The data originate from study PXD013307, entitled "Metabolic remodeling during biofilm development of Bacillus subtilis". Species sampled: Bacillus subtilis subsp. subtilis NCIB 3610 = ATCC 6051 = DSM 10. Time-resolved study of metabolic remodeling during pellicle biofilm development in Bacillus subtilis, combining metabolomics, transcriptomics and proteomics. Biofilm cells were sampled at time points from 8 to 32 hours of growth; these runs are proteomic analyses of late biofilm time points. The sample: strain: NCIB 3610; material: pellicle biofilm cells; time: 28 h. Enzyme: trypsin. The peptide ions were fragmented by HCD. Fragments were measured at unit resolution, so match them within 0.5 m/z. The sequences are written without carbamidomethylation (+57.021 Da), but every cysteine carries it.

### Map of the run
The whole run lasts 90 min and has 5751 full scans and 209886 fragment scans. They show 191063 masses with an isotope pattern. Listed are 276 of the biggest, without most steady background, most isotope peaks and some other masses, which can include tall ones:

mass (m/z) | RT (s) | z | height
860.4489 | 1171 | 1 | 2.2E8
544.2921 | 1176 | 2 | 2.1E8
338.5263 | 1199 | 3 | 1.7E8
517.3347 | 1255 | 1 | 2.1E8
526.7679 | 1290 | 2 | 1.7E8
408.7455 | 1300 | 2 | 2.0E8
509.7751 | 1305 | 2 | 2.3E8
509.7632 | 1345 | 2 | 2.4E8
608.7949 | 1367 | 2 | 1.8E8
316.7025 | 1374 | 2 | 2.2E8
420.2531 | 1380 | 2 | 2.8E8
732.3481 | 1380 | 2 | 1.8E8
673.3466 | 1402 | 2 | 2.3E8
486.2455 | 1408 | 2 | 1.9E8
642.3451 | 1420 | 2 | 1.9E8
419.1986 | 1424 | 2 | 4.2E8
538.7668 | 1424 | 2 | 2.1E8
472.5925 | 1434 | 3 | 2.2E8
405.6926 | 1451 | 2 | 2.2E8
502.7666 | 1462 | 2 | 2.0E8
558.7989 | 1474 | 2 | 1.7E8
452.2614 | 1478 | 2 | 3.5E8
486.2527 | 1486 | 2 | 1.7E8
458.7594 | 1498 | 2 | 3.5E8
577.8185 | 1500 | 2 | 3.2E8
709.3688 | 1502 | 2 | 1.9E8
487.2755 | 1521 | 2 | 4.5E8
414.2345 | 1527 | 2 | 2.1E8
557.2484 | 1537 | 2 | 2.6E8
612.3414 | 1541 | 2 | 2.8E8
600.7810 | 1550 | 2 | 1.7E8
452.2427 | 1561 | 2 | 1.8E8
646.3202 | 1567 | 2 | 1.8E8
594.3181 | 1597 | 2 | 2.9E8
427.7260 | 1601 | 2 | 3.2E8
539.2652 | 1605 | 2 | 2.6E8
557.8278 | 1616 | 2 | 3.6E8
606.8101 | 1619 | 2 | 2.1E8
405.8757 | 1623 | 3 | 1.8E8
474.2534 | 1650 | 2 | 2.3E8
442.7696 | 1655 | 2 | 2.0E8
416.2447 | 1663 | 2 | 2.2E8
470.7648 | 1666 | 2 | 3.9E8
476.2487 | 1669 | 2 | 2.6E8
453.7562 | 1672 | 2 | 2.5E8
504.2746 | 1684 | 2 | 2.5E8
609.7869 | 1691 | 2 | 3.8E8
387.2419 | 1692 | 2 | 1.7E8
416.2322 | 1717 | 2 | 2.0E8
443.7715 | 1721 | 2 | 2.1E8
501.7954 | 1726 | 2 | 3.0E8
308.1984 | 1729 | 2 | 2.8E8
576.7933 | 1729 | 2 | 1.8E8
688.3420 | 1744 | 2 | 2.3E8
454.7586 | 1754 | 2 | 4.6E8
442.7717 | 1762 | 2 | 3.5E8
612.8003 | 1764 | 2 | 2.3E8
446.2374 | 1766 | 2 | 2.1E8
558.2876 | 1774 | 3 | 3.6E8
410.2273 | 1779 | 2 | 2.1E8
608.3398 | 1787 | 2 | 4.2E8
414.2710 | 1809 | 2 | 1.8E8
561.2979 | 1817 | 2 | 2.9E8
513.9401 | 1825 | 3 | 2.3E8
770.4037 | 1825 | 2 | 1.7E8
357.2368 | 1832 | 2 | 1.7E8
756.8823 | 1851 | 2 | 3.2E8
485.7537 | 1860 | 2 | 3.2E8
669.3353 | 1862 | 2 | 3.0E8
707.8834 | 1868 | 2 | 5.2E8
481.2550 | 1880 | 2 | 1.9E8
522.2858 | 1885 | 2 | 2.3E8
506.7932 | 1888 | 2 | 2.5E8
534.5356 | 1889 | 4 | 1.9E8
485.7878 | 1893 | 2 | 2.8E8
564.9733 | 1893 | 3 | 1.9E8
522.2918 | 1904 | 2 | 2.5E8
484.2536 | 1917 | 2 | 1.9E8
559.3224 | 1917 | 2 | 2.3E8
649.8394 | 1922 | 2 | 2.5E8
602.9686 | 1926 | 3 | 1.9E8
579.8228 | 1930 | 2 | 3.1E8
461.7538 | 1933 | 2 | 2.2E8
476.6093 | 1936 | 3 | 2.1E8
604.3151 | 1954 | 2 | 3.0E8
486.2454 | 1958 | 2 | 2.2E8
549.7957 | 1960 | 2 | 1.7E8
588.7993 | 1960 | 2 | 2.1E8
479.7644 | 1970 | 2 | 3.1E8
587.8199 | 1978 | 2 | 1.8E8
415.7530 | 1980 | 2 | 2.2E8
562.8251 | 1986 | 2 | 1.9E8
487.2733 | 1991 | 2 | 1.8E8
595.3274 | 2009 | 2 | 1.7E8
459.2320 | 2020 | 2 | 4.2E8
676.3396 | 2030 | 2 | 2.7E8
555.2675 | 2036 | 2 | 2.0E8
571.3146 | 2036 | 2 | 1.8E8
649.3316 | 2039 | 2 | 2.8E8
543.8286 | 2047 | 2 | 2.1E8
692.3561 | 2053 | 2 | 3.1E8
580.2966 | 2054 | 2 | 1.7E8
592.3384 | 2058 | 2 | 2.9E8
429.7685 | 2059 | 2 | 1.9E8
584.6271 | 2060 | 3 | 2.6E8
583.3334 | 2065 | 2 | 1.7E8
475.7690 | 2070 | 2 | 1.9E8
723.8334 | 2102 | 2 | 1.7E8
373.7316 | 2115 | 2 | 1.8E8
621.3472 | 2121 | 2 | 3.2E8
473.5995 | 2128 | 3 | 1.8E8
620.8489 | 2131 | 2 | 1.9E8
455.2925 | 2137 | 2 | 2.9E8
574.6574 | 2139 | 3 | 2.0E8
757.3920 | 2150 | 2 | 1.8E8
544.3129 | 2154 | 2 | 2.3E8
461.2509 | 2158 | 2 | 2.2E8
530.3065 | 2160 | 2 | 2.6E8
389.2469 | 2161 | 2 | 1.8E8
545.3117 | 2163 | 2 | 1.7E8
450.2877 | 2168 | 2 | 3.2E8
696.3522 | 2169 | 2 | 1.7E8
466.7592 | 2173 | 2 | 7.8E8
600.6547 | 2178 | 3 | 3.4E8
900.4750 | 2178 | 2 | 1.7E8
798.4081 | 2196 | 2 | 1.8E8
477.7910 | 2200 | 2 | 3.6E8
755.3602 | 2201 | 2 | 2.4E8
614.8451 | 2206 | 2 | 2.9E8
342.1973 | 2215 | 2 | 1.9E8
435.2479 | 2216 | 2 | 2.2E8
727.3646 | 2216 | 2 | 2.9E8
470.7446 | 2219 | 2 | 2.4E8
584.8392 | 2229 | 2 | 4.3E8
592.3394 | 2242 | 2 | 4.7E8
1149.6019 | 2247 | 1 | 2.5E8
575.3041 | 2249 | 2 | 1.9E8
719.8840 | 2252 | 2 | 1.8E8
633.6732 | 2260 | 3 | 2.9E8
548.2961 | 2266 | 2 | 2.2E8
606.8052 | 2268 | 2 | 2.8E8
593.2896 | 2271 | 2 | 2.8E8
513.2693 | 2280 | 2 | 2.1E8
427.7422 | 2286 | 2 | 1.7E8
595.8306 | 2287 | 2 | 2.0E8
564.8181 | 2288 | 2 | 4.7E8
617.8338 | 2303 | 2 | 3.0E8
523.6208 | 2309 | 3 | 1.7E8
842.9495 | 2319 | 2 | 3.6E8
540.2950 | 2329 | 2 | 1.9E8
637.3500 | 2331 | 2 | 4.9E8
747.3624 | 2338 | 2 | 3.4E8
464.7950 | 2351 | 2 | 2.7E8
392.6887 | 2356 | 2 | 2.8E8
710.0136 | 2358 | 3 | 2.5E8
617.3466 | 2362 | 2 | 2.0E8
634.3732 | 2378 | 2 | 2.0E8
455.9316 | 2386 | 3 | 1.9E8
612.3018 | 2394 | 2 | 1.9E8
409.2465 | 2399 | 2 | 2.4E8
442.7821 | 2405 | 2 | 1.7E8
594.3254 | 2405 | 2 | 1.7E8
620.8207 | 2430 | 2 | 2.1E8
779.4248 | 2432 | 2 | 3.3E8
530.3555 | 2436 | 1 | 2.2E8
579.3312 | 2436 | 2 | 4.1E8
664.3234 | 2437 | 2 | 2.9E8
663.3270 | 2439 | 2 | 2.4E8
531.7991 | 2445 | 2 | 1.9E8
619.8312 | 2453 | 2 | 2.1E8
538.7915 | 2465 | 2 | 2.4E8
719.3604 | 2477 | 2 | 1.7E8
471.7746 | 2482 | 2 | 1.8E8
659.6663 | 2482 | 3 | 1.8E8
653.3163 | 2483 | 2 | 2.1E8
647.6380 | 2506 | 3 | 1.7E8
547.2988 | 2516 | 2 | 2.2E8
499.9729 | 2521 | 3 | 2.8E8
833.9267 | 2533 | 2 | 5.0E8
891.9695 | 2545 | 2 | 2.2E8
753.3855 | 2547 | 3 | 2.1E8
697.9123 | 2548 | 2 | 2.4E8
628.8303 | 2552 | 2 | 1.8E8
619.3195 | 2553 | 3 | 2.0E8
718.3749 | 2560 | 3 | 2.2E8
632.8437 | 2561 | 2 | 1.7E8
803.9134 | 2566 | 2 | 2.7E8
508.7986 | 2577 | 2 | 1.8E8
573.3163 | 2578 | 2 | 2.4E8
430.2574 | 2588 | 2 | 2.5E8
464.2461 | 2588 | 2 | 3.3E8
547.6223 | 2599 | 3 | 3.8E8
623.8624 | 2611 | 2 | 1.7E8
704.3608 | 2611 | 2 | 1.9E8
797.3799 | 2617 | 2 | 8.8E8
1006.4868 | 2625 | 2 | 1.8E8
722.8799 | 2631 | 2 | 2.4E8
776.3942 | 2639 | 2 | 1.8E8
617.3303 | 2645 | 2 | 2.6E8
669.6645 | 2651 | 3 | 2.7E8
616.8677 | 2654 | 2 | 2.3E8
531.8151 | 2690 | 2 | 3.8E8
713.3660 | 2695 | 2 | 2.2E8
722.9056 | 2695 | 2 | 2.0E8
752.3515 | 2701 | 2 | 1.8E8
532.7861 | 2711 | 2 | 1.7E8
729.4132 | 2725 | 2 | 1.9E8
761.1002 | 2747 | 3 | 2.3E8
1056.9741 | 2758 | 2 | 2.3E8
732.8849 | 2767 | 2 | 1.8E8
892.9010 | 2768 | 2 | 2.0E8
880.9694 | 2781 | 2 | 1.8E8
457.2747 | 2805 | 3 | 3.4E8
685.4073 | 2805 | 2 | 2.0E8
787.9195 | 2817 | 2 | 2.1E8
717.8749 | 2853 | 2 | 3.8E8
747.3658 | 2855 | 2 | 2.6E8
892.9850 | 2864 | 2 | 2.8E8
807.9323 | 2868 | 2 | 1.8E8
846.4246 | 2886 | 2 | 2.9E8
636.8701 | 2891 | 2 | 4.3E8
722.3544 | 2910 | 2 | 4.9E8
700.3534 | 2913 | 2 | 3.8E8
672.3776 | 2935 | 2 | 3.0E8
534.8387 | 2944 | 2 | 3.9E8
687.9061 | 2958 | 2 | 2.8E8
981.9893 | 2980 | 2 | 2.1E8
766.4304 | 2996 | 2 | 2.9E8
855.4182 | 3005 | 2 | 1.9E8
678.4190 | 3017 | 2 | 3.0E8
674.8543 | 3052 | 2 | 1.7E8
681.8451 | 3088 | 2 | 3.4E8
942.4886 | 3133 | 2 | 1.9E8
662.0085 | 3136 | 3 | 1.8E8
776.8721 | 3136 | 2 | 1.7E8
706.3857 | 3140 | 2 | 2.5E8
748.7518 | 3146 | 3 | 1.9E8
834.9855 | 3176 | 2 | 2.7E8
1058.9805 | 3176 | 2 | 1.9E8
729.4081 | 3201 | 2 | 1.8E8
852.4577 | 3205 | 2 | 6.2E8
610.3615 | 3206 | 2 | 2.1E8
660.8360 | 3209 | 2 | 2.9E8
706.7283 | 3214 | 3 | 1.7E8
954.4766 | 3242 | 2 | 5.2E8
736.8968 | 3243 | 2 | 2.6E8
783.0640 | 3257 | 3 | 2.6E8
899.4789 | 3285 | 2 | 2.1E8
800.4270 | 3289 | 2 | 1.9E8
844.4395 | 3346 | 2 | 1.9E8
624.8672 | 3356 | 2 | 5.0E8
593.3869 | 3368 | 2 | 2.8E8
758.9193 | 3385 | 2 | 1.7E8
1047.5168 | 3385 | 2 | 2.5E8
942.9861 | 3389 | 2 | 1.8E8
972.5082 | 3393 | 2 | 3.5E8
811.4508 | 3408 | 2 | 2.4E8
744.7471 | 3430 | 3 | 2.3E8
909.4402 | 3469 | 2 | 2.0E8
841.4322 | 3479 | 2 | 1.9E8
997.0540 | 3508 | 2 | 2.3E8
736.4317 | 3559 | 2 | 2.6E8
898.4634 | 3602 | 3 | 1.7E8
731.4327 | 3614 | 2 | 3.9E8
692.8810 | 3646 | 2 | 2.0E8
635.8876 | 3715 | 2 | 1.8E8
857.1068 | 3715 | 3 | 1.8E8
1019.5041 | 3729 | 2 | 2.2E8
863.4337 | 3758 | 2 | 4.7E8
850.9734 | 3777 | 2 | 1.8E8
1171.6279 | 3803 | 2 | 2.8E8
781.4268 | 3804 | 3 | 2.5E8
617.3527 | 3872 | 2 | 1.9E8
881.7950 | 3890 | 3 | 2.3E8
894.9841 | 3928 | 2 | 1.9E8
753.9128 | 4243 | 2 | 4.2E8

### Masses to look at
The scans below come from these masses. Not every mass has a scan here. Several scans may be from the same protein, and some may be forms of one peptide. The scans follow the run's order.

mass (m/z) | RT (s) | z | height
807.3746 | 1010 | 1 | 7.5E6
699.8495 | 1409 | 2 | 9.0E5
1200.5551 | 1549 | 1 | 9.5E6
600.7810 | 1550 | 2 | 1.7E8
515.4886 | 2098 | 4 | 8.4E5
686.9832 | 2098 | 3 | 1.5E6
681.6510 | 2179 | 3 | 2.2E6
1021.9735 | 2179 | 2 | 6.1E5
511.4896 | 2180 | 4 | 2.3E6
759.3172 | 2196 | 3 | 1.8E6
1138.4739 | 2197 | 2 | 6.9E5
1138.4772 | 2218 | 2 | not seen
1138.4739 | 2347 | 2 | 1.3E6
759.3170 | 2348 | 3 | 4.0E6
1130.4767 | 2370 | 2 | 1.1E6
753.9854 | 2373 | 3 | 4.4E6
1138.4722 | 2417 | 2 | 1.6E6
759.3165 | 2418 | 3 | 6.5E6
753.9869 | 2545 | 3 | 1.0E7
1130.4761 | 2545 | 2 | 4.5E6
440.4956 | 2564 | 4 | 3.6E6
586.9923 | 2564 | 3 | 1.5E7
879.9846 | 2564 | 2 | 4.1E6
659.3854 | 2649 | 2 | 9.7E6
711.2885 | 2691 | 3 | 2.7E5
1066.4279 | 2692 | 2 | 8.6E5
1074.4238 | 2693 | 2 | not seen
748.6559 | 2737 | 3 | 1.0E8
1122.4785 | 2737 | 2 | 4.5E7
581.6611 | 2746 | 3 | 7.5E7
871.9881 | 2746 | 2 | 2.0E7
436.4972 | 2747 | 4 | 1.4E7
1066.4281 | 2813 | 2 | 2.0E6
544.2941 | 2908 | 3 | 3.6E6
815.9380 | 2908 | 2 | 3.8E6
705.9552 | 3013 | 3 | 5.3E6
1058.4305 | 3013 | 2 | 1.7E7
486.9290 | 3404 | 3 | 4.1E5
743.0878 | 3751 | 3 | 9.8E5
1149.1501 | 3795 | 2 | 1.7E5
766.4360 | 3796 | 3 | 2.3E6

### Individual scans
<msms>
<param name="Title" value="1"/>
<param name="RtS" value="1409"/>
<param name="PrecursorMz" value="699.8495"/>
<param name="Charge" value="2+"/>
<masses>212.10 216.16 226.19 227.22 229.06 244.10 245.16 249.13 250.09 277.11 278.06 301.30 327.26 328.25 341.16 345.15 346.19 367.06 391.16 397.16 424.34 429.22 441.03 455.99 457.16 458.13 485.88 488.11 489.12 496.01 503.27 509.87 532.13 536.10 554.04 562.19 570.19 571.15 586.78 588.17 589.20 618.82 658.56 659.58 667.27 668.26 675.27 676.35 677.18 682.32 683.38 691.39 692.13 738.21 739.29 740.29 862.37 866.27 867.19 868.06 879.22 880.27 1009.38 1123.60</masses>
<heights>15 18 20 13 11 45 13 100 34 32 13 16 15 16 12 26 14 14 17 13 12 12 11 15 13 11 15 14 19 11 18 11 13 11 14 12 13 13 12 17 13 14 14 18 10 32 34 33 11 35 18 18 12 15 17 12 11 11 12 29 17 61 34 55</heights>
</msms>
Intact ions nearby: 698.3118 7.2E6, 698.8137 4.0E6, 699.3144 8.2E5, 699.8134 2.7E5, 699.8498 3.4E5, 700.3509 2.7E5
Labelled peaks: 345.15: y2 +K(but)K, 588.17: y5 +GGE, 675.27: y6 +S, 879.22: y8 +GF, 277.11: b2 +YL, 391.16: b3 +N, 570.19: y5-H2O, 862.37: y8-NH3, 503.27: b4-NH3, 249.13: a2
What it could be: {"YLNEGFSGGEK(but)K": 0.75, "YLNEGFSGGEKK(but)": 0.15}
Too few site-determining ions to place the modification firmly.
From: Vegetative protein 296 (sufC, P80866)

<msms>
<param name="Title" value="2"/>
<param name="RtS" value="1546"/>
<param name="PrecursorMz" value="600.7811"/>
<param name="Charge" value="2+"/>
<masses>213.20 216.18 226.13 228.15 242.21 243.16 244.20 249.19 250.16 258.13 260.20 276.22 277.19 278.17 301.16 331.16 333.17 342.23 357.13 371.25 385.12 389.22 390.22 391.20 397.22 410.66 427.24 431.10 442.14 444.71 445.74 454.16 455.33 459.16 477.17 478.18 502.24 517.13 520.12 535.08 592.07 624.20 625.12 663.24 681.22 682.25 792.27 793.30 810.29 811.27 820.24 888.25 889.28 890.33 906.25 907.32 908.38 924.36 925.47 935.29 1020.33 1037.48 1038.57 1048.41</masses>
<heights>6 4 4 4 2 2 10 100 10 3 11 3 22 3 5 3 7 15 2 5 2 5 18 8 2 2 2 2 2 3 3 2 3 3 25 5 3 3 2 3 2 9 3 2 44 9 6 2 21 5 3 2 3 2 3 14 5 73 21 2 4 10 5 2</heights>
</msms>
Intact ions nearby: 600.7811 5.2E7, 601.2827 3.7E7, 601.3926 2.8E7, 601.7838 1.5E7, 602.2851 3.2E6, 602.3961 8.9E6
Labelled peaks: 276.22: y2 +EK, 333.17: y3 +G, 390.22: y4 +G, 477.17: y5 +S, 624.20: y6 +F, 681.22: y7 +G, 810.29: y8 +E, 924.36: y9 +N, 1037.48: y10 +L, 277.19: b2 +YL, 391.20: b3 +N, 258.13: y2-H2O, 459.16: y5-H2O, 663.24: y7-H2O, 792.27: y8-H2O, 502.24: b4-H2O, 249.19: a2, 907.32: y9-NH3 or b9-H2O, 478.18: y5 iso1, 625.12: y6 iso1, 682.25: y7 iso1, 1038.57: y10 iso1
What it could be: {"YLNEGFSGGEK": 0.99}
From: Vegetative protein 296 (sufC, P80866)

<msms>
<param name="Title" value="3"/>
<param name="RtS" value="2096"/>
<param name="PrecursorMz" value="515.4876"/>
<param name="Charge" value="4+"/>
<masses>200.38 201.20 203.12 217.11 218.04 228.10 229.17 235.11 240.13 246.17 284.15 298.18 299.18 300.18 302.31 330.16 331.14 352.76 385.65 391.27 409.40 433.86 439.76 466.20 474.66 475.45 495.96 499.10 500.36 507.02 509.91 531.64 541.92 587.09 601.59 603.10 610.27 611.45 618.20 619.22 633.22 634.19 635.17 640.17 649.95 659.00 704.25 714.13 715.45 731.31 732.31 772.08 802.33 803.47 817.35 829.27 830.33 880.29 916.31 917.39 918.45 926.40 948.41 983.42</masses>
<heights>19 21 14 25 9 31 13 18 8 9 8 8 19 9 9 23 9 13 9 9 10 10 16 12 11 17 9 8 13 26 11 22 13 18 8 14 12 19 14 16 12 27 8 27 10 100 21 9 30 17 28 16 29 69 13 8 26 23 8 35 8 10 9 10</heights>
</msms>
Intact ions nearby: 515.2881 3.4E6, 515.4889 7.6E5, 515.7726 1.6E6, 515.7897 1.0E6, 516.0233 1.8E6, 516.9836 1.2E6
Labelled peaks: 466.20: y3 +YQR, 302.31: y4^2 +H, 704.25: y5 +T, 817.35: y6 +I, 948.41: y7 +M, 611.45: y9^2 +CL, 634.19: b5, 391.27: b3 or b6^2, 635.17: b5 iso1
What it could be: {"M(ox)RSENFGCLMITHYQR": 0.98}
From: Vegetative protein 296 (sufC, P80866)

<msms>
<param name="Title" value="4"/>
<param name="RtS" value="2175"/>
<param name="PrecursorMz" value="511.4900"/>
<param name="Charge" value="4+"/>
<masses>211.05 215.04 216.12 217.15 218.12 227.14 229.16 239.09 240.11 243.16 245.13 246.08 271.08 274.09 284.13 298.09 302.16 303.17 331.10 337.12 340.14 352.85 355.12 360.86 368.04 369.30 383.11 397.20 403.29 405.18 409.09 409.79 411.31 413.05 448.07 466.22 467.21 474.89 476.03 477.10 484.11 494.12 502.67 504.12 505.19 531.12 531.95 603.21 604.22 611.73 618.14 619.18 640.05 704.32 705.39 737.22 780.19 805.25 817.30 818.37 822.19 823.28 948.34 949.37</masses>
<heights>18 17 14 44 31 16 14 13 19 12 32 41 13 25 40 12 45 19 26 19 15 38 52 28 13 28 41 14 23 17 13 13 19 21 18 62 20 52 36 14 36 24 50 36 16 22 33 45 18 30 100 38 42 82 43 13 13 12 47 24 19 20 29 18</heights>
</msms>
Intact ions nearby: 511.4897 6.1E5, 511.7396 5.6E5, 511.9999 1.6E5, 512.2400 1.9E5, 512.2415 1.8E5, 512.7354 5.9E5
Compared with scan 3, this peptide measures about 15.99 Da lighter. Shared peaks include that scan's y3, y4^2, y5, y6, y7 and y9^2. Moved by the same mass: that scan's b5 to 618.14.
Labelled peaks: 466.22: y3 +YQR, 603.21: y4 +H, 302.16: y4^2, 704.32: y5 +T, 817.30: y6 +I, 409.09: y6^2, 948.34: y7 +M, 474.89: y7^2, 531.12: y8^2 +L, 611.73: y9^2 +C, 640.05: y10^2 +G, 504.12: b4, 618.14: b5 +N, 383.11: b6^2 +F, 822.19: b7 +G, 271.08: b2-NH3, 805.25: b7-NH3, 737.22: a6, 467.21: y3 iso1, 505.19: b4 iso1, 604.22: y4 iso1, 619.18: b5 iso1, 705.39: y5 iso1, 818.37: y6 iso1, 949.37: y7 iso1
What it could be: {"MRSENFGCLMITHYQR": 0.99}
From: Vegetative protein 296 (sufC, P80866)

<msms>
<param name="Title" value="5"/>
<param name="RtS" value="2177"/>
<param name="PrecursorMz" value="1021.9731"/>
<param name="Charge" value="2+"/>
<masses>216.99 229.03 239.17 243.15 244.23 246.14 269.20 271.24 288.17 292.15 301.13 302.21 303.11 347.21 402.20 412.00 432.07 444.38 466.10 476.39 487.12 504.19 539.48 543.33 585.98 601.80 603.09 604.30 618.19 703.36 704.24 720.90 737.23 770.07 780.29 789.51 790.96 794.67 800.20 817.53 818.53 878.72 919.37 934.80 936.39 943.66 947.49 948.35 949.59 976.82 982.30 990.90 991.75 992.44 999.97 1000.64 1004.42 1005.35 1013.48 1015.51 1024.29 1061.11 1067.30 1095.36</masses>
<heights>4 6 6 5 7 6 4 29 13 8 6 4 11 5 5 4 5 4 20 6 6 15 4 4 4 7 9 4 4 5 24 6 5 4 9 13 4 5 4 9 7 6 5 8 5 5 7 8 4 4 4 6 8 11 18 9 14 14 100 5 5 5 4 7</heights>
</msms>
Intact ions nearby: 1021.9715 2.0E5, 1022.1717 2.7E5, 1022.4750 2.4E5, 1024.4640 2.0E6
The same neutral mass as scan 4, in a different charge state and at about the same time. Recurring here: that scan's b4, b5, y3, y4, y5, y6 and y7.
Labelled peaks: 303.11: y2 +QR, 466.10: y3 +Y, 603.09: y4 +H, 704.24: y5 +T, 817.53: y6 +I, 948.35: y7 +M, 288.17: b2 +MR, 504.19: b4 +SE, 618.19: b5 +N, 982.30: b8 +FGC, 1095.36: b9 +L, 789.51: b13^2, 487.12: b4-NH3, 780.29: b13-H2O^2, 737.23: a6
What it could be: {"MRSENFGCLMITHYQR": 0.99}
From: Vegetative protein 296 (sufC, P80866)

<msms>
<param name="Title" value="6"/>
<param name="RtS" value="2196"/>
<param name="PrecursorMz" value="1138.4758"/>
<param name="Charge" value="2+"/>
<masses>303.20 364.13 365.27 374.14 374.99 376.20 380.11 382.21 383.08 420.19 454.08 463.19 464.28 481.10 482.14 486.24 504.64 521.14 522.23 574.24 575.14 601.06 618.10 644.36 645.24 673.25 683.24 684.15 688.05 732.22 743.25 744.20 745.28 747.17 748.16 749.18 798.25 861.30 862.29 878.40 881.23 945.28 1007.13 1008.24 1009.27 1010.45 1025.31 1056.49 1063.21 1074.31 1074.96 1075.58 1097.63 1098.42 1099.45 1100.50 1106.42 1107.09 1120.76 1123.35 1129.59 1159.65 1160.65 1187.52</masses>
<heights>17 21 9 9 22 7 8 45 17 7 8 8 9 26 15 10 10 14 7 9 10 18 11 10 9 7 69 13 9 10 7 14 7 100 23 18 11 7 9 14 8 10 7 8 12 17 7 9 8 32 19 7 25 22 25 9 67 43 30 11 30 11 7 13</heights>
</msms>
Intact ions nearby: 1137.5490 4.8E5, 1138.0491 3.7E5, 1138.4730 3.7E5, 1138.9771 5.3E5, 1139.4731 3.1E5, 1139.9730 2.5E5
Labelled peaks: 303.20: y2 +QR, 374.14: y3 +A, 521.14: y4 +M(ox), 747.17: y6 +PE, 862.29: y7 +D, 1009.27: y8 +M(ox), 1074.31: y17^2, 374.99: b3 +KMD, 618.10: b5 +EN, 1025.31: b8 +MEF, 486.24: b4-H2O, 601.06: b5-NH3, 732.22: b6-NH3, 861.30: b7-NH3, 1007.13: b8-H2O, 1008.24: b8-NH3, 878.40: b7 or b14^2, 1129.59: precursor-H2O^2, 748.16: y6 iso1
What it could be: {"KMDENMEFLEM(ox)DPEM(ox)AQR": 0.99}
From: Vegetative protein 296 (sufC, P80866)

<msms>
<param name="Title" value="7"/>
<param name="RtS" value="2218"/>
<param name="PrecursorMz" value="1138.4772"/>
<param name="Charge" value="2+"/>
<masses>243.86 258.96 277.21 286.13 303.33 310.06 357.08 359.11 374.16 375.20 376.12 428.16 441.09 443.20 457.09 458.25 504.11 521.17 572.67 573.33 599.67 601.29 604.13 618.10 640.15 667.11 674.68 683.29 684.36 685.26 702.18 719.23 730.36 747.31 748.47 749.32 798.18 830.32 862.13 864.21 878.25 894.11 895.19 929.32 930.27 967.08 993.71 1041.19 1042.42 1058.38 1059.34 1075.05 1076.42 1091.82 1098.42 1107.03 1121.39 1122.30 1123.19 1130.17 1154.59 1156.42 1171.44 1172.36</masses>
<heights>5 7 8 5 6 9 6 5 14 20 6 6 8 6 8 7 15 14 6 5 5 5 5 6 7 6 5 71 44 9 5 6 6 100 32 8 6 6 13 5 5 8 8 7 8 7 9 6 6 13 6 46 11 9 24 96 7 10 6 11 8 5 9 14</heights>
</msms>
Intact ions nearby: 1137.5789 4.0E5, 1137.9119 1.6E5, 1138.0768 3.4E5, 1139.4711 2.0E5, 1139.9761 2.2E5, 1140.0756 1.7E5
The same precursor as scan 6 and at about the same time. A modification may sit on another residue here, which would move the fragments between the two sites. Recurring here: that scan's b3, y3, y4, y6 and y7.
Labelled peaks: 374.16: y3 +AQR, 521.17: y4 +M(ox), 747.31: y6 +PE, 862.13: y7 +D, 1122.30: y9 +EM, 375.20: b3 +KMD, 504.11: b4 +E, 894.11: b7 +NM(ox)E, 1041.19: b8 +F, 1154.59: b9 +L, 286.13: y2-NH3, 730.36: y6-NH3, 601.29: b5-NH3, 376.12: b3 iso1, 748.47: y6 iso1, 1123.19: y9 iso1
What it could be: {"KMDENM(ox)EFLEMDPEM(ox)AQR": 0.85, "KMDENMEFLEM(ox)DPEM(ox)AQR": 0.10}
Too few site-determining ions to place the modification firmly.
From: Vegetative protein 296 (sufC, P80866)

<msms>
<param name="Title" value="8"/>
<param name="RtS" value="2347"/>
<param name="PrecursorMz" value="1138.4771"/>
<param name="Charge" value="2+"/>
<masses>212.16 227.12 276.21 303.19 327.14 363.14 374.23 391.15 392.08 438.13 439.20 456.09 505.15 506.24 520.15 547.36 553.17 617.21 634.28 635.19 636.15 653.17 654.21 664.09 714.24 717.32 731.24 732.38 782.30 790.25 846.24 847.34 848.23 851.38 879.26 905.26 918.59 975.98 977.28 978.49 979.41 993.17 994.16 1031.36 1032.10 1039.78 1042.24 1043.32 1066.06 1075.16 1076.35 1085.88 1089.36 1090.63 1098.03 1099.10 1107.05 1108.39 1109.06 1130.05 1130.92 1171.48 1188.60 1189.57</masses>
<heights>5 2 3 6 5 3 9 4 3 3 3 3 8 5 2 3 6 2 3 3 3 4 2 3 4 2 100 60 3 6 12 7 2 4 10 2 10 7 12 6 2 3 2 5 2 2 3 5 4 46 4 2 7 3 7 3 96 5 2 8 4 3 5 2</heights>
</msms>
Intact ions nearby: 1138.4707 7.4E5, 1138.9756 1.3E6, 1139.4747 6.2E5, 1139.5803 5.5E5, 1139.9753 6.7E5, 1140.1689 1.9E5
Labelled peaks: 303.19: y2 +QR, 374.23: y3 +A, 505.15: y4 +M, 731.24: y6 +PE, 846.24: y7 +D, 977.28: y8 +M, 879.26: y14^2, 391.15: b3 +KM(ox)D, 520.15: b4 +E, 714.24: y6-NH3, 1089.36: y9-NH3, 363.14: a3, 732.38: y6 iso1, 847.34: y7 iso1
What it could be: {"KM(ox)DENM(ox)EFLEMDPEMAQR": 0.90, "KM(ox)DENMEFLEM(ox)DPEMAQR": 0.10}
Too few site-determining ions to place the modification firmly.
From: Vegetative protein 296 (sufC, P80866)

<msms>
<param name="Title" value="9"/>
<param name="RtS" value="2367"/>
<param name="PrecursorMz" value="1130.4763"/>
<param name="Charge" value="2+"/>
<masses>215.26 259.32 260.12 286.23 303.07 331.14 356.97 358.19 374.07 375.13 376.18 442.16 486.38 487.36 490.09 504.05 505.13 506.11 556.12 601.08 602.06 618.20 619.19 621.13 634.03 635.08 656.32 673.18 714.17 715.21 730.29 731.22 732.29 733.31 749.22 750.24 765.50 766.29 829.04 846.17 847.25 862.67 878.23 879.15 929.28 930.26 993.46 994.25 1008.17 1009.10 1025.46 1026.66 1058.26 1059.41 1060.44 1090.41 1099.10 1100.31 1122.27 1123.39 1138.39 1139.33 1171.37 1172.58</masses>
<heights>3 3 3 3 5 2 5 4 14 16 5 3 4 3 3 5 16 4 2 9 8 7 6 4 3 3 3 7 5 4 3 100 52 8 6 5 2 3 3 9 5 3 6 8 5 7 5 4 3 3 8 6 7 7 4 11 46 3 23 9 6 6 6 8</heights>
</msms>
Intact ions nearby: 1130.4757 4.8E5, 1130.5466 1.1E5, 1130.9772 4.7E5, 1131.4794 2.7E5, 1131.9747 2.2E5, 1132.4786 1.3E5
Relative to scan 6, this peptide measures about 16.00 Da lighter. The peaks in common include that scan's b3, b8, y2 and y3. Moved by the same mass: scan 6's y4 to 505.13, y6 to 731.22, y7 to 846.17.
Labelled peaks: 303.07: y2 +QR, 374.07: y3 +A, 505.13: y4 +M, 731.22: y6 +PE, 846.17: y7 +D, 1122.27: y9 +EM(ox), 879.15: y14^2, 375.13: b3 +KMD, 504.05: b4 +E, 749.22: b6 +NM, 878.23: b7 +E, 1025.46: b8 +F, 1138.39: b9 +L, 714.17: y6-NH3, 601.08: b5-NH3, 376.18: b3 iso1, 506.11: y4 iso1, 732.29: y6 iso1, 847.25: y7 iso1, 1026.66: b8 iso1, 1123.39: y9 iso1
What it could be: {"KMDENMEFLEM(ox)DPEMAQR": 0.99}
From: Vegetative protein 296 (sufC, P80866)

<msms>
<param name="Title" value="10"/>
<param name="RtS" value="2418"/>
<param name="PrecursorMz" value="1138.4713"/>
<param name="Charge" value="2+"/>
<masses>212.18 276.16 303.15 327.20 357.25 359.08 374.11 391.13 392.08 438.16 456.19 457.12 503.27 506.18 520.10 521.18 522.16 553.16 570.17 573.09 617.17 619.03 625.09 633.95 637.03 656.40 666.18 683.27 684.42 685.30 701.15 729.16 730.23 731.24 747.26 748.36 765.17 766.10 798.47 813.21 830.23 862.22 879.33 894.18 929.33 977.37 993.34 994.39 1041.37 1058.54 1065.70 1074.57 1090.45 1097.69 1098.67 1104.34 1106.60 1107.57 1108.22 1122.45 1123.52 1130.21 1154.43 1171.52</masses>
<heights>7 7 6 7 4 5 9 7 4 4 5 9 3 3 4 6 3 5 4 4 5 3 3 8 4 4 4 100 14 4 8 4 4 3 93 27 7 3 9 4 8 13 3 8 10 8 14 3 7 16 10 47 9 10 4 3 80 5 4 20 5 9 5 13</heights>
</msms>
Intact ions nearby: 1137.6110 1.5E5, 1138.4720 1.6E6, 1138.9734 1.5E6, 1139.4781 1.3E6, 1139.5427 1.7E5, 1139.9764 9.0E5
The same precursor as scan 6, but 4 min later. A modification may sit on another residue here, which would move the fragments between the two sites. Recurring here: scan 6's y2, y4, y6, y7 and y17^2.
Labelled peaks: 303.15: y2 +QR, 521.18: y4 +M(ox)A, 747.26: y6 +PE, 862.22: y7 +D, 993.34: y8 +M, 1122.45: y9 +E, 1074.57: y17^2, 276.16: b2 +KM(ox), 391.13: b3 +D, 520.10: b4 +E, 765.17: b6 +NM, 894.18: b7 +E, 1041.37: b8 +F, 1154.43: b9 +L, 729.16: y6-H2O, 1104.34: y9-H2O, 617.17: b5-NH3, 374.11: y3 or b3-NH3, 1130.21: precursor-NH3^2, 748.36: y6 iso1, 766.10: b6 iso1, 994.39: y8 iso1, 1123.52: y9 iso1
What it could be: {"KM(ox)DENMEFLEMDPEM(ox)AQR": 0.99}
From: Vegetative protein 296 (sufC, P80866)

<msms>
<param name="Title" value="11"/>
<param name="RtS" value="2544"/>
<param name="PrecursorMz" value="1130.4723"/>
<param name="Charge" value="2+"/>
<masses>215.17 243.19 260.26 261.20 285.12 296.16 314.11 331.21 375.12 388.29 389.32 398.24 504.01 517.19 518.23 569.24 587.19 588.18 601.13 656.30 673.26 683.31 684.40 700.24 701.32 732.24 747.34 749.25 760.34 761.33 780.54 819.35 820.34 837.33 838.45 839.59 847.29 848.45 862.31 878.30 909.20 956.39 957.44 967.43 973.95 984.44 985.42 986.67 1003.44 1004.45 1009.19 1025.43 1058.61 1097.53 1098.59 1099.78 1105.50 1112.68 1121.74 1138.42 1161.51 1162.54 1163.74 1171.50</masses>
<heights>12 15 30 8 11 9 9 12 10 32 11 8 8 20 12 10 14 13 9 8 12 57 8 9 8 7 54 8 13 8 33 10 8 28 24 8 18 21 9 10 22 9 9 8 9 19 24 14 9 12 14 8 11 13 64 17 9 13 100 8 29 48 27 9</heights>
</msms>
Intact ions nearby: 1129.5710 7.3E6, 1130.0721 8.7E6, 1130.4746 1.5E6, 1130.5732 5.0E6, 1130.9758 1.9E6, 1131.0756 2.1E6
Same precursor as scan 9, but 3 min later. A modification may sit on another residue here, which would move the fragments between the two sites. Recurring here: scan 9's b3, b4, b6, b7, b8 and b9.
Labelled peaks: 747.34: y6, 862.31: y7 +D, 260.26: b2 +KM, 375.12: b3 +D, 504.01: b4 +E, 749.25: b6 +NM, 878.30: b7 +E, 1025.43: b8 +F, 1138.42: b9 +L, 285.12: y2-H2O, 1105.50: y9-NH3, 243.19: b2-NH3, 601.13: b5-NH3, 732.24: b6-NH3, 1121.74: precursor-H2O^2
What it could be: {"KMDENMEFLEMDPEM(ox)AQR": 0.98}
From: Vegetative protein 296 (sufC, P80866)

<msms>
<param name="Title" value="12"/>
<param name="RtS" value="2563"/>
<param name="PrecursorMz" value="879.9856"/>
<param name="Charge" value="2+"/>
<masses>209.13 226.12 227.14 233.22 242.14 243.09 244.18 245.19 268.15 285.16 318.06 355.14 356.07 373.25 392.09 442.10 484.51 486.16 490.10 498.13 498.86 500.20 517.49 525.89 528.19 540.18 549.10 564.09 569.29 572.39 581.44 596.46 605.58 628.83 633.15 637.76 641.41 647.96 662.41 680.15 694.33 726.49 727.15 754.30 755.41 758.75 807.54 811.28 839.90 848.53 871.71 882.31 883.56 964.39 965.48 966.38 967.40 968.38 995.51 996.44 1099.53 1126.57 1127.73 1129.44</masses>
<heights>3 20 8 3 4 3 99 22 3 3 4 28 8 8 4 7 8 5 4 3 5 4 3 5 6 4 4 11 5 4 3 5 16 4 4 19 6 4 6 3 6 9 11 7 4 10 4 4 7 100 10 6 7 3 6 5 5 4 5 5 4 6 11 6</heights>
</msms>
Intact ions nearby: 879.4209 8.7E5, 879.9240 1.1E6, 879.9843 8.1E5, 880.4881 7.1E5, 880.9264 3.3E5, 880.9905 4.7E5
Labelled peaks: 244.18: y2 +PK, 373.25: y3 +E, 486.16: y4 +I, 285.16: b2 +KR, 641.41: b5 +NEI, 1126.57: b9, 564.09: b9^2, 758.75: b12^2 +M(ox)IE, 226.12: y2-H2O, 355.14: y3-H2O, 268.15: b2-NH3, 726.49: a6, 356.07: y3-H2O iso1
What it could be: {"KRNEILQLMM(ox)IEPK": 0.95}
From: Vegetative protein 296 (sufC, P80866)

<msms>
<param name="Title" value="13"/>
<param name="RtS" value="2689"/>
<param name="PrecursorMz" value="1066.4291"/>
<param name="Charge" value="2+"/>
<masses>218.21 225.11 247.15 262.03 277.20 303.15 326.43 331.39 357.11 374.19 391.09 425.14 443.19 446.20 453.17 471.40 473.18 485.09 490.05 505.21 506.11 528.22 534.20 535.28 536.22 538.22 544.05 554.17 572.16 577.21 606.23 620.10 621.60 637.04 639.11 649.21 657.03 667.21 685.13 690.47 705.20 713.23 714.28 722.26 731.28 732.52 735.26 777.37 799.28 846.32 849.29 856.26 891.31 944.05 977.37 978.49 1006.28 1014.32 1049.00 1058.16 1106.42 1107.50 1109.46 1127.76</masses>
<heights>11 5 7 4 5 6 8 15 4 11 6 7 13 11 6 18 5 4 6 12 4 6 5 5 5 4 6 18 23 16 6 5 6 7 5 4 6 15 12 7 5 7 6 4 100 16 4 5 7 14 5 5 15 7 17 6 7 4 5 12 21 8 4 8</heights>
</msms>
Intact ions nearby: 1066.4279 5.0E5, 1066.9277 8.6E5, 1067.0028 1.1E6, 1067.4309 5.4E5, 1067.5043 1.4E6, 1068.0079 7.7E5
Compared with scan 9, this peptide measures about 128.09 Da lighter. Shared peaks include scan 9's y2, y3, y4, y6 and y7. Shifted by that mass: that scan's b3 to 247.15 (b2 here).
Labelled peaks: 303.15: y2 +QR, 374.19: y3 +A, 505.21: y4 +M, 731.28: y6 +PE, 846.32: y7 +D, 977.37: y8 +M, 1106.42: y9 +E, 554.17: y9^2, 247.15: b2 +MD, 490.05: b4 +EN, 357.11: y3-NH3, 713.23: y6-H2O, 473.18: b4-NH3, 620.10: b5-NH3, 1058.16: precursor-NH3^2, 506.11: y4 iso1, 978.49: y8 iso1, 1107.50: y9 iso1
What it could be: {"MDENM(ox)EFLEMDPEMAQR": 0.95}
From: Vegetative protein 296 (sufC, P80866)

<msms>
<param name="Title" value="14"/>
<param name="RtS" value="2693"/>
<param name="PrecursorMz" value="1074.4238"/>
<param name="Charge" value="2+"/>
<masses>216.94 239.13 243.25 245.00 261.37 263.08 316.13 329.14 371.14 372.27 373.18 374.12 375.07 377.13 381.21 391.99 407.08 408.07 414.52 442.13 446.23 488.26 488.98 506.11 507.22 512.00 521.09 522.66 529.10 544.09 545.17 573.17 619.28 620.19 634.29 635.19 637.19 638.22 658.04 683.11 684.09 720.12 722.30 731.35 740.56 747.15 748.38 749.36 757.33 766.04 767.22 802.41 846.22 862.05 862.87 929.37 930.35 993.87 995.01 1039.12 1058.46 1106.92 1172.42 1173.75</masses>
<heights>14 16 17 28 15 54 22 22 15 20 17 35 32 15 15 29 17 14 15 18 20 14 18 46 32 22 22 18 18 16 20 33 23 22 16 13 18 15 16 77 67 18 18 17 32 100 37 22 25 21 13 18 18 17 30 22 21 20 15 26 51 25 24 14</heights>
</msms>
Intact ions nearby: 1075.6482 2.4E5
Against scan 13, the neutral mass is about 15.99 Da heavier. The peaks in common include that scan's y3. Shifted by that mass: scan 13's b2 to 263.08, b4 to 506.11, y4 to 521.09, y6 to 747.15, y7 to 862.05.
Labelled peaks: 374.12: y3 +AQR, 521.09: y4 +M(ox), 747.15: y6 +PE, 862.05: y7 +D, 263.08: b2 +M(ox)D, 391.99: b3 +E, 506.11: b4 +N, 637.19: b5 +M, 766.04: b6 +E, 245.00: b2-H2O, 488.98: b4-NH3, 488.26: b4-H2O or y8-H2O^2
What it could be: {"M(ox)DENMEFLEMDPEM(ox)AQR": 0.70, "M(ox)DENMEFLEM(ox)DPEMAQR": 0.30}
Too few site-determining ions to place the modification firmly.
From: Vegetative protein 296 (sufC, P80866)

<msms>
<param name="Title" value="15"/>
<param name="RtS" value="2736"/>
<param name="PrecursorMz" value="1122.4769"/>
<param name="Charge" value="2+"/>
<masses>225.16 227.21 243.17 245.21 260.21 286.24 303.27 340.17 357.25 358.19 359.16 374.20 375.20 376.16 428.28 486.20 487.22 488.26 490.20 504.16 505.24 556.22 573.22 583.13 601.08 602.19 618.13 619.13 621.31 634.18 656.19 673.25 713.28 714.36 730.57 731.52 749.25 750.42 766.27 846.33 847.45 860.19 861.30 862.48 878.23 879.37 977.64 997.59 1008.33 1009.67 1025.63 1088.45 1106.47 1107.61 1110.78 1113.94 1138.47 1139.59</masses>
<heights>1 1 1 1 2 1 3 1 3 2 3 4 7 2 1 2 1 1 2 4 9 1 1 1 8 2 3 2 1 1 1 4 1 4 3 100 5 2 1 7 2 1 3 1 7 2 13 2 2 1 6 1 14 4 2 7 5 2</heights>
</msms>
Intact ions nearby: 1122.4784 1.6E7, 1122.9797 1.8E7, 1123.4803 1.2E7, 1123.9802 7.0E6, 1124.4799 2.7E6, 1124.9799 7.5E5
Against scan 11, the neutral mass is about 15.99 Da lighter. Recurring here: that scan's b3, b4, b6, b7 and b9. Moved by the same mass: scan 11's y6 to 731.52, y7 to 846.33.
Labelled peaks: 303.27: y2 +QR, 374.20: y3 +A, 505.24: y4 +M, 731.52: y6 +PE, 846.33: y7 +D, 977.64: y8 +M, 1106.47: y9 +E, 375.20: b3 +KMD, 504.16: b4 +E, 618.13: b5 +N, 749.25: b6 +M, 878.23: b7 +E, 1138.47: b9 +FL, 714.36: y6-NH3, 486.20: b4-H2O, 861.30: b7-NH3, 376.16: b3 iso1, 750.42: b6 iso1, 847.45: y7 iso1, 862.48: b7-NH3 iso1, 879.37: b7 iso1, 1107.61: y9 iso1, 1139.59: b9 iso1
What it could be: {"KMDENMEFLEMDPEMAQR": 0.99}
From: Vegetative protein 296 (sufC, P80866)

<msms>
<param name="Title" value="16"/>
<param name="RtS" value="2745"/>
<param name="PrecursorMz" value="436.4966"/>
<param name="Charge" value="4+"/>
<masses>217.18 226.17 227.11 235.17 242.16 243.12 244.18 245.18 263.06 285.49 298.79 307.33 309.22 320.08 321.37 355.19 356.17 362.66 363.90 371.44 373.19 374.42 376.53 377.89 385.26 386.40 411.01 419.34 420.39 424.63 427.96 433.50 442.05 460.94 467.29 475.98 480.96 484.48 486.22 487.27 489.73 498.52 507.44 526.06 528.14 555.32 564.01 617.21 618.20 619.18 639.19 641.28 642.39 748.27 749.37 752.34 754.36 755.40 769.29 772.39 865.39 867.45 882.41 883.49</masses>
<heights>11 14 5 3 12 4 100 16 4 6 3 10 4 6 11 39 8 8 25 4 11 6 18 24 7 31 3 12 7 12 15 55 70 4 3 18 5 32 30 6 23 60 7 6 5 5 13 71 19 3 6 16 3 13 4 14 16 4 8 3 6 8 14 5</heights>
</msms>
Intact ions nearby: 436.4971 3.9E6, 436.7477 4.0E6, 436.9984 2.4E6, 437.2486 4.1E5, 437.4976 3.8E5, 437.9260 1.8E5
Compared with scan 12, the neutral mass is about 16.00 Da lighter. Recurring here: scan 12's b5, b9^2, y2, y3 and y4.
Labelled peaks: 244.18: y2 +PK, 373.19: y3 +E, 486.22: y4 +I, 617.21: y5 +M, 748.27: y6 +M, 528.14: b4, 641.28: b5 +I, 321.37: b5^2, 754.36: b6 +L, 377.89: b6^2, 882.41: b7 +Q, 442.05: b7^2, 498.52: b8^2 +L, 564.01: b9^2 +M, 865.39: b7-NH3, 489.73: b8-NH3^2 or b8-H2O^2, 487.27: y4 iso1, 618.20: y5 iso1, 642.39: b5 iso1, 749.37: y6 iso1, 755.40: b6 iso1, 883.49: b7 iso1
What it could be: {"KRNEILQLMMIEPK": 0.99}
From: Vegetative protein 296 (sufC, P80866)

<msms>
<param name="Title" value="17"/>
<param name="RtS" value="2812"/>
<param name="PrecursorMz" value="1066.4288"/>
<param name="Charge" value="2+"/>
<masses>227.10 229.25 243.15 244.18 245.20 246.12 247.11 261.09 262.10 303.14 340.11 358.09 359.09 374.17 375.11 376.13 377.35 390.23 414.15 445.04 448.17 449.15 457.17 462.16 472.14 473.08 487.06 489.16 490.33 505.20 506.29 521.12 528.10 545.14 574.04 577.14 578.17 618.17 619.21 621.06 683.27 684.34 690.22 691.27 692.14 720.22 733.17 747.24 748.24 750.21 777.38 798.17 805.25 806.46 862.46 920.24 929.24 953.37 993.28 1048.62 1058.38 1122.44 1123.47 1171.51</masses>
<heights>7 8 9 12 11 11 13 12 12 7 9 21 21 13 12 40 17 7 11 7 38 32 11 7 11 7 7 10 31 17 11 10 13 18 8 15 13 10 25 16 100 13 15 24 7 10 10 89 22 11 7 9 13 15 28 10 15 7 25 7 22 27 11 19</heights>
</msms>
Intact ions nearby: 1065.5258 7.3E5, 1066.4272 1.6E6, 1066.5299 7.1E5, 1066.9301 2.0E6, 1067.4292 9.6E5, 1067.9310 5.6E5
The same precursor as scan 13, but 2 min later. A modification may sit on another residue here, which would move the fragments between the two sites. Shared peaks include scan 13's b2, b4, y2 and y3.
Labelled peaks: 303.14: y2 +QR, 374.17: y3 +A, 521.12: y4 +M(ox), 747.24: y6 +PE, 862.46: y7 +D, 1122.44: y9 +EM, 247.11: b2 +MD, 376.13: b3 +E, 490.33: b4 +N, 621.06: b5 +M, 750.21: b6 +E, 229.25: b2-H2O, 358.09: b3-H2O, 472.14: b4-H2O, 733.17: b6-NH3, 462.16: a4, 993.28: y8 or b8-NH3, 748.24: y6 iso1, 1123.47: y9 iso1
What it could be: {"MDENMEFLEMDPEM(ox)AQR": 0.99}
From: Vegetative protein 296 (sufC, P80866)

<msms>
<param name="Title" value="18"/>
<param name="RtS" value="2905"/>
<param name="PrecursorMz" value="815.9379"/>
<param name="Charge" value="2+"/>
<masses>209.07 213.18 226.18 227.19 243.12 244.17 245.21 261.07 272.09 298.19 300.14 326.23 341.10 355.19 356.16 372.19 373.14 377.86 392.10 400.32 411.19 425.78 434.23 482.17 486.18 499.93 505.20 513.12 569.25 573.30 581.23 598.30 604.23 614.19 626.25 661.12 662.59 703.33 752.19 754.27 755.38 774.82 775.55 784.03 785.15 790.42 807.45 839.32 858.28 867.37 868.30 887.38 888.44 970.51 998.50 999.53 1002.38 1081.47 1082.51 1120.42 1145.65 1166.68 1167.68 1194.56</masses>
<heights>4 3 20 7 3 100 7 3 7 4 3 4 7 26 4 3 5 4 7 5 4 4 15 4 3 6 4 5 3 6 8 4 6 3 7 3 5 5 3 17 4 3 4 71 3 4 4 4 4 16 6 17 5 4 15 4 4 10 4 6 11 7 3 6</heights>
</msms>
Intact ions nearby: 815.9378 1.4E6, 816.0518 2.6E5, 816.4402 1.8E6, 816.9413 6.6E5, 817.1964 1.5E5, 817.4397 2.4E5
Compared with scan 12, this peptide measures about 128.10 Da lighter. Shared peaks include scan 12's y2, y3 and y4. Moved by the same mass: scan 12's b5 to 513.12 (b4 here), b9 to 998.50 (b8 here).
Labelled peaks: 244.17: y2 +PK, 373.14: y3 +E, 486.18: y4 +I, 400.32: b3 +RNE, 513.12: b4 +I, 626.25: b5 +L, 754.27: b6 +Q, 867.37: b7 +L, 434.23: b7^2, 998.50: b8 +M, 1145.65: b9 +M(ox), 226.18: y2-H2O, 355.19: y3-H2O, 243.12: a2, 372.19: a3, 598.30: a5, 970.51: a8, 755.38: b6 iso1, 868.30: b7 iso1, 999.53: b8 iso1
What it could be: {"RNEILQLMM(ox)IEPK": 0.98}
From: Vegetative protein 296 (sufC, P80866)

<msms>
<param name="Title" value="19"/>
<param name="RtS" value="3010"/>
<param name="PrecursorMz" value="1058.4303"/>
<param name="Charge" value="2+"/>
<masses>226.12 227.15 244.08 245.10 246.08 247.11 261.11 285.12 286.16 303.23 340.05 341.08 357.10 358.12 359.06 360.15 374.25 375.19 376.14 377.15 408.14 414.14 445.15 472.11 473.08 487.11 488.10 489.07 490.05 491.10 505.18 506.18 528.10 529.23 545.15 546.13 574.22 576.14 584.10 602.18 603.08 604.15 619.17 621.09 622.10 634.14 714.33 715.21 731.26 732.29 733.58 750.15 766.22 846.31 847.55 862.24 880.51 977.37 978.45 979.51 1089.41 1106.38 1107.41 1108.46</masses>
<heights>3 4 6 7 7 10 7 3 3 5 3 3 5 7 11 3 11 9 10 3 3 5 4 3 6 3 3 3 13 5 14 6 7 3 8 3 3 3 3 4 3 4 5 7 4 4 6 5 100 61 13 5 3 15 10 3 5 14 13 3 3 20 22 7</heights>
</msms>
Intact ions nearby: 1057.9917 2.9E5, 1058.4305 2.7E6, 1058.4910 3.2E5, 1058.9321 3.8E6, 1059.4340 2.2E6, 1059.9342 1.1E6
Against scan 17, this peptide measures about 16.00 Da lighter. Shared peaks include that scan's b2, b3, b4, b5, b6, y2 and y3. Shifted by that mass: that scan's y4 to 505.18, y6 to 731.26, y7 to 846.31, y9 to 1106.38.
Labelled peaks: 303.23: y2 +QR, 374.25: y3 +A, 505.18: y4 +M, 634.14: y5 +E, 731.26: y6 +P, 846.31: y7 +D, 977.37: y8 +M, 1106.38: y9 +E, 247.11: b2 +MD, 376.14: b3 +E, 490.05: b4 +N, 621.09: b5 +M, 750.15: b6 +E, 285.12: y2-H2O, 357.10: y3-NH3, 487.11: y4-H2O, 714.33: y6-NH3, 1089.41: y9-NH3, 358.12: b3-H2O, 359.06: b3-NH3, 472.11: b4-H2O, 473.08: b4-NH3, 604.15: b5-NH3, 360.15: b3-NH3 iso1, 377.15: b3 iso1, 491.10: b4 iso1, 506.18: y4 iso1, 732.29: y6 iso1
What it could be: {"MDENMEFLEMDPEMAQR": 0.99}
From: Vegetative protein 296 (sufC, P80866)

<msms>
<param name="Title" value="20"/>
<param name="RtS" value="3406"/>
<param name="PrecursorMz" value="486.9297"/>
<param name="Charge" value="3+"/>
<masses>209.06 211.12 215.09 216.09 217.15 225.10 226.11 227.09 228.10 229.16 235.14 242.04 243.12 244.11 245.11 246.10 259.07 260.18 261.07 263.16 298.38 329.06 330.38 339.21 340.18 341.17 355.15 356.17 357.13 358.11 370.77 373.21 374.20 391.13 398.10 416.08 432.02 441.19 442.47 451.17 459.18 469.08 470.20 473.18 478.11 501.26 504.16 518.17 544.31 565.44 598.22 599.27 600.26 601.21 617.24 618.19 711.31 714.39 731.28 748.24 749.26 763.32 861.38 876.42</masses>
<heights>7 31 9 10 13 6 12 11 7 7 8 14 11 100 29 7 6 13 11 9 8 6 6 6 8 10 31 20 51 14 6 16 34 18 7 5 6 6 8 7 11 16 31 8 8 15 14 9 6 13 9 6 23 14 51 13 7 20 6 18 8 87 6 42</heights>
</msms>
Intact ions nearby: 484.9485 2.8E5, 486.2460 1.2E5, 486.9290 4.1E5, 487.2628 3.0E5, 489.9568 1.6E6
Relative to scan 16, the neutral mass is about 284.19 Da lighter. Shared peaks include scan 16's y2, y3, y5 and y6. Shifted by that mass: that scan's b5 to 357.13 (b3 here), b6 to 470.20 (b4 here), b7 to 598.22 (b5 here).
Labelled peaks: 244.11: y2 +PK, 373.21: y3 +E, 617.24: y5 +MI, 748.24: y6 +M, 861.38: y7 +L, 357.13: b3 +NEI, 470.20: b4 +L, 598.22: b5 +Q, 711.31: b6 +L, 355.15: y3-H2O, 600.26: y5-NH3, 731.28: y6-NH3, 339.21: b3-H2O, 340.18: b3-NH3, 216.09: a2, 329.06: a3, 226.11: y2-H2O or b2-H2O, 358.11: b3 iso1, 618.19: y5 iso1, 749.26: y6 iso1
What it could be: {"NEILQLMMIEPK": 0.99}
From: Vegetative protein 296 (sufC, P80866)

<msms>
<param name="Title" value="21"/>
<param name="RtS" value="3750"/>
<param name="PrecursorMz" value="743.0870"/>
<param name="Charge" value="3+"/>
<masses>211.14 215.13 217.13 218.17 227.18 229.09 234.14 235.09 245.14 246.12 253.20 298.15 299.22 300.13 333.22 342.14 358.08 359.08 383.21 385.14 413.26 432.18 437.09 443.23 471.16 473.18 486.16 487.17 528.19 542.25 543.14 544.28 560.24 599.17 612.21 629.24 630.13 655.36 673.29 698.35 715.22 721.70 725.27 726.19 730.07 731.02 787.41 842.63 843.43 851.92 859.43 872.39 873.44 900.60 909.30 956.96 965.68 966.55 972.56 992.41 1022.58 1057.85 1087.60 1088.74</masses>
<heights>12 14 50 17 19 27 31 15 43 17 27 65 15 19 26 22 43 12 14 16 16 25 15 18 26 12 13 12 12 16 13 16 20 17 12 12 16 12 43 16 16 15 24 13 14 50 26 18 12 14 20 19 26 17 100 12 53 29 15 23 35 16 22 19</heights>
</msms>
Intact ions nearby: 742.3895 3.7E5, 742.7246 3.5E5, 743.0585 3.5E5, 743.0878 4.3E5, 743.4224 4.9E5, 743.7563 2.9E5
Labelled peaks: 234.14: y2 +SK, 333.22: y3 +V, 432.18: y4 +V, 560.24: y5 +K, 859.43: y8 +DAL, 972.56: y9 +I, 1087.60: y10 +D, 544.28: y10^2, 629.24: y12^2 +GL, 787.41: y15^2 +IDS, 851.92: y16^2 +E, 909.30: y17^2 +D, 965.68: y18^2 +L, 1057.85: y20^2 +AI, 298.15: b3 +IAI, 542.25: y5-H2O, 383.21: a4, 217.13: y4^2 or y2-NH3, 655.36: b6 or y6-H2O, 673.29: y6 or y13^2
What it could be: {"IAILDEIDSGLDIDALKVVSK": 0.99}
From: Vegetative protein 296 (sufC, P80866)

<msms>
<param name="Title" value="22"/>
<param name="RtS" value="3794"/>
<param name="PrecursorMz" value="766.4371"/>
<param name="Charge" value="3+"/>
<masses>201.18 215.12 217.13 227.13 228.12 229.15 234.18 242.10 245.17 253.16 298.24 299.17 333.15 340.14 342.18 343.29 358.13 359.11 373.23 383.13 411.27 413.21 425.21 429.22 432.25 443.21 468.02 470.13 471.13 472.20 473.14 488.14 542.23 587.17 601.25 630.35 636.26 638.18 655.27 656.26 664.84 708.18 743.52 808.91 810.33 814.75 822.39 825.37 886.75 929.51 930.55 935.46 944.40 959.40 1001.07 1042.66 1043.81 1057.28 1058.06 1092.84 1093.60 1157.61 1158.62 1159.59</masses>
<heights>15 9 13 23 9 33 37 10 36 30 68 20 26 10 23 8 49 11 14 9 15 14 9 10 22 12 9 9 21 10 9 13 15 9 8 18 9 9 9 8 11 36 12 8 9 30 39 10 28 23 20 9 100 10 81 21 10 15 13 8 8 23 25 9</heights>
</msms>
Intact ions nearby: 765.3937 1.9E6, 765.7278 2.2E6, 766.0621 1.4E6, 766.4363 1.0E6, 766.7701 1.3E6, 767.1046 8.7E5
Relative to scan 21, this peptide measures about 70.05 Da heavier. Recurring here: scan 21's b3, y2, y3 and y4. Moved by the same mass, divided by the ion's charge: that scan's y5 to 630.35, y8 to 929.51, y9 to 1042.66, y10 to 1157.61, y15^2 to 822.39.
Labelled peaks: 234.18: y2 +SK, 333.15: y3 +V, 432.25: y4 +V, 630.35: y5 +K(but), 743.52: y6 +L, 929.51: y8 +DA, 1042.66: y9 +I, 1157.61: y10 +D, 664.84: y12^2 +GL, 708.18: y13^2 +S, 822.39: y15^2 +ID, 886.75: y16^2 +E, 944.40: y17^2 +D, 1057.28: y19^2 +IL, 1092.84: y20^2 +A, 298.24: b3 +IAI, 411.27: b4 +L, 655.27: b6 +DE, 825.37: b16-H2O^2, 217.13: y2-NH3 or y4^2, 1043.81: y9 iso1
What it could be: {"IAILDEIDSGLDIDALK(but)VVSK": 0.85}
From: Vegetative protein 296 (sufC, P80866)

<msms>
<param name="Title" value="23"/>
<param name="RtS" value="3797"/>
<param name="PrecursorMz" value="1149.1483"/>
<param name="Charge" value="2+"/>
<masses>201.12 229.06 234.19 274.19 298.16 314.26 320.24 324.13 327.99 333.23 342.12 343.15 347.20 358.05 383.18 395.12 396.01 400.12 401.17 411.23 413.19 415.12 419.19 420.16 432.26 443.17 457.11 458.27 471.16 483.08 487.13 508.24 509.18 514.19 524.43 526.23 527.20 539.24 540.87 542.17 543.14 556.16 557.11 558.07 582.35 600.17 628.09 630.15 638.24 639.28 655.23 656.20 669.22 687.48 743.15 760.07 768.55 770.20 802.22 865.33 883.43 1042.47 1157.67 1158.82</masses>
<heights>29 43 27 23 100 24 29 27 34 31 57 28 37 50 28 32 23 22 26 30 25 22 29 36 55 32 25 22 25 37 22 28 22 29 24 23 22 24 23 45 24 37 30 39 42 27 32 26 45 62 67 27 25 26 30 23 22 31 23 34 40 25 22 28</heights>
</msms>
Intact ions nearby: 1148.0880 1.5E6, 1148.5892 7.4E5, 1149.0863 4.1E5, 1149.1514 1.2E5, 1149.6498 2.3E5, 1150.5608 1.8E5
Same neutral mass as scan 22, in a different charge state and at about the same time. Recurring here: that scan's b3, b4, b6, y2, y3, y4, y9 and y10.
Labelled peaks: 234.19: y2 +SK, 333.23: y3 +V, 432.26: y4 +V, 1042.47: y9, 1157.67: y10 +D, 298.16: b3 +IAI, 411.23: b4 +L, 526.23: b5 +D, 655.23: b6 +E, 768.55: b7 +I, 883.43: b8 +D, 508.24: b5-H2O, 865.33: b8-H2O, 383.18: a4, 656.20: b6 iso1
What it could be: {"IAILDEIDSGLDIDALK(but)VVSK": 0.90}
From: Vegetative protein 296 (sufC, P80866)

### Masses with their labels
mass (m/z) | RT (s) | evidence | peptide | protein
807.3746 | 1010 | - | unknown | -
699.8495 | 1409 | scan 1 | YLNEGFSGGEK(but)K (site uncertain) | sufC
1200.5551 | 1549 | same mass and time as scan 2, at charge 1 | YLNEGFSGGEK | sufC
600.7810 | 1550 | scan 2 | YLNEGFSGGEK | sufC
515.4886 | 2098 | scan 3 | M(ox)RSENFGCLMITHYQR | sufC
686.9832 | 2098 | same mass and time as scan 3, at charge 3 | M(ox)RSENFGCLMITHYQR | sufC
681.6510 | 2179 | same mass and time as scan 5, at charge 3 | MRSENFGCLMITHYQR | sufC
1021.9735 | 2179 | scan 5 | MRSENFGCLMITHYQR | sufC
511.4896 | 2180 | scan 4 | MRSENFGCLMITHYQR | sufC
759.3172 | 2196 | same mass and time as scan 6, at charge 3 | KMDENMEFLEM(ox)DPEM(ox)AQR | sufC
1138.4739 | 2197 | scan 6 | KMDENMEFLEM(ox)DPEM(ox)AQR | sufC
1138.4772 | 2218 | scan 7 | KMDENM(ox)EFLEMDPEM(ox)AQR (site uncertain) | sufC
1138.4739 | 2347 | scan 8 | KM(ox)DENM(ox)EFLEMDPEMAQR (site uncertain) | sufC
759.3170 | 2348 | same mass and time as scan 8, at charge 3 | KM(ox)DENM(ox)EFLEMDPEMAQR (site uncertain) | sufC
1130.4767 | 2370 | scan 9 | KMDENMEFLEM(ox)DPEMAQR | sufC
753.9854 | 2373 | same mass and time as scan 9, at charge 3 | KMDENMEFLEM(ox)DPEMAQR | sufC
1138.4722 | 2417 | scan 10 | KM(ox)DENMEFLEMDPEM(ox)AQR | sufC
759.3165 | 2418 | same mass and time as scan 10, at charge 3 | KM(ox)DENMEFLEMDPEM(ox)AQR | sufC
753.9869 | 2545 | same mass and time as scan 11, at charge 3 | KMDENMEFLEMDPEM(ox)AQR | sufC
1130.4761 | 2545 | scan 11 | KMDENMEFLEMDPEM(ox)AQR | sufC
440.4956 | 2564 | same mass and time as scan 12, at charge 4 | KRNEILQLMM(ox)IEPK | sufC
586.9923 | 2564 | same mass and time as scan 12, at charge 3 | KRNEILQLMM(ox)IEPK | sufC
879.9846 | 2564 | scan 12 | KRNEILQLMM(ox)IEPK | sufC
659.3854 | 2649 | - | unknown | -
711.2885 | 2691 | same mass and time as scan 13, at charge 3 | MDENM(ox)EFLEMDPEMAQR | sufC
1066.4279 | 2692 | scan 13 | MDENM(ox)EFLEMDPEMAQR | sufC
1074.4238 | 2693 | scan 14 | M(ox)DENMEFLEMDPEM(ox)AQR (site uncertain) | sufC
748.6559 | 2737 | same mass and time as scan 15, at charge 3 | KMDENMEFLEMDPEMAQR | sufC
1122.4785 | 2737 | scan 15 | KMDENMEFLEMDPEMAQR | sufC
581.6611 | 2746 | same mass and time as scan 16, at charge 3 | KRNEILQLMMIEPK | sufC
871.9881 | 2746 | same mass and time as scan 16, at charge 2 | KRNEILQLMMIEPK | sufC
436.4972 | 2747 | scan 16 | KRNEILQLMMIEPK | sufC
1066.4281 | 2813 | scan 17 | MDENMEFLEMDPEM(ox)AQR | sufC
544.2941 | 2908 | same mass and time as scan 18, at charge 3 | RNEILQLMM(ox)IEPK | sufC
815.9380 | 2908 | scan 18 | RNEILQLMM(ox)IEPK | sufC
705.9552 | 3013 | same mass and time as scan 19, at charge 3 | MDENMEFLEMDPEMAQR | sufC
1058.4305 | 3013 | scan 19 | MDENMEFLEMDPEMAQR | sufC
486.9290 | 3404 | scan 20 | NEILQLMMIEPK | sufC
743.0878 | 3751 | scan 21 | IAILDEIDSGLDIDALKVVSK | sufC
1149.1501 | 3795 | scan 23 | IAILDEIDSGLDIDALK(but)VVSK | sufC
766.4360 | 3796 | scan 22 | IAILDEIDSGLDIDALK(but)VVSK | sufC

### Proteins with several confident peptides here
- Scans 1, 2, 3, 4, 5, 6, 7, 8, 9, 10, 11, 12, 13, 14, 15, 16, 17, 18, 19, 20, 21, 22 and 23: 9 peptides of Vegetative protein 296 (sufC, P80866). These scans cover residues 125-188 and 193-208 of its 261 residues.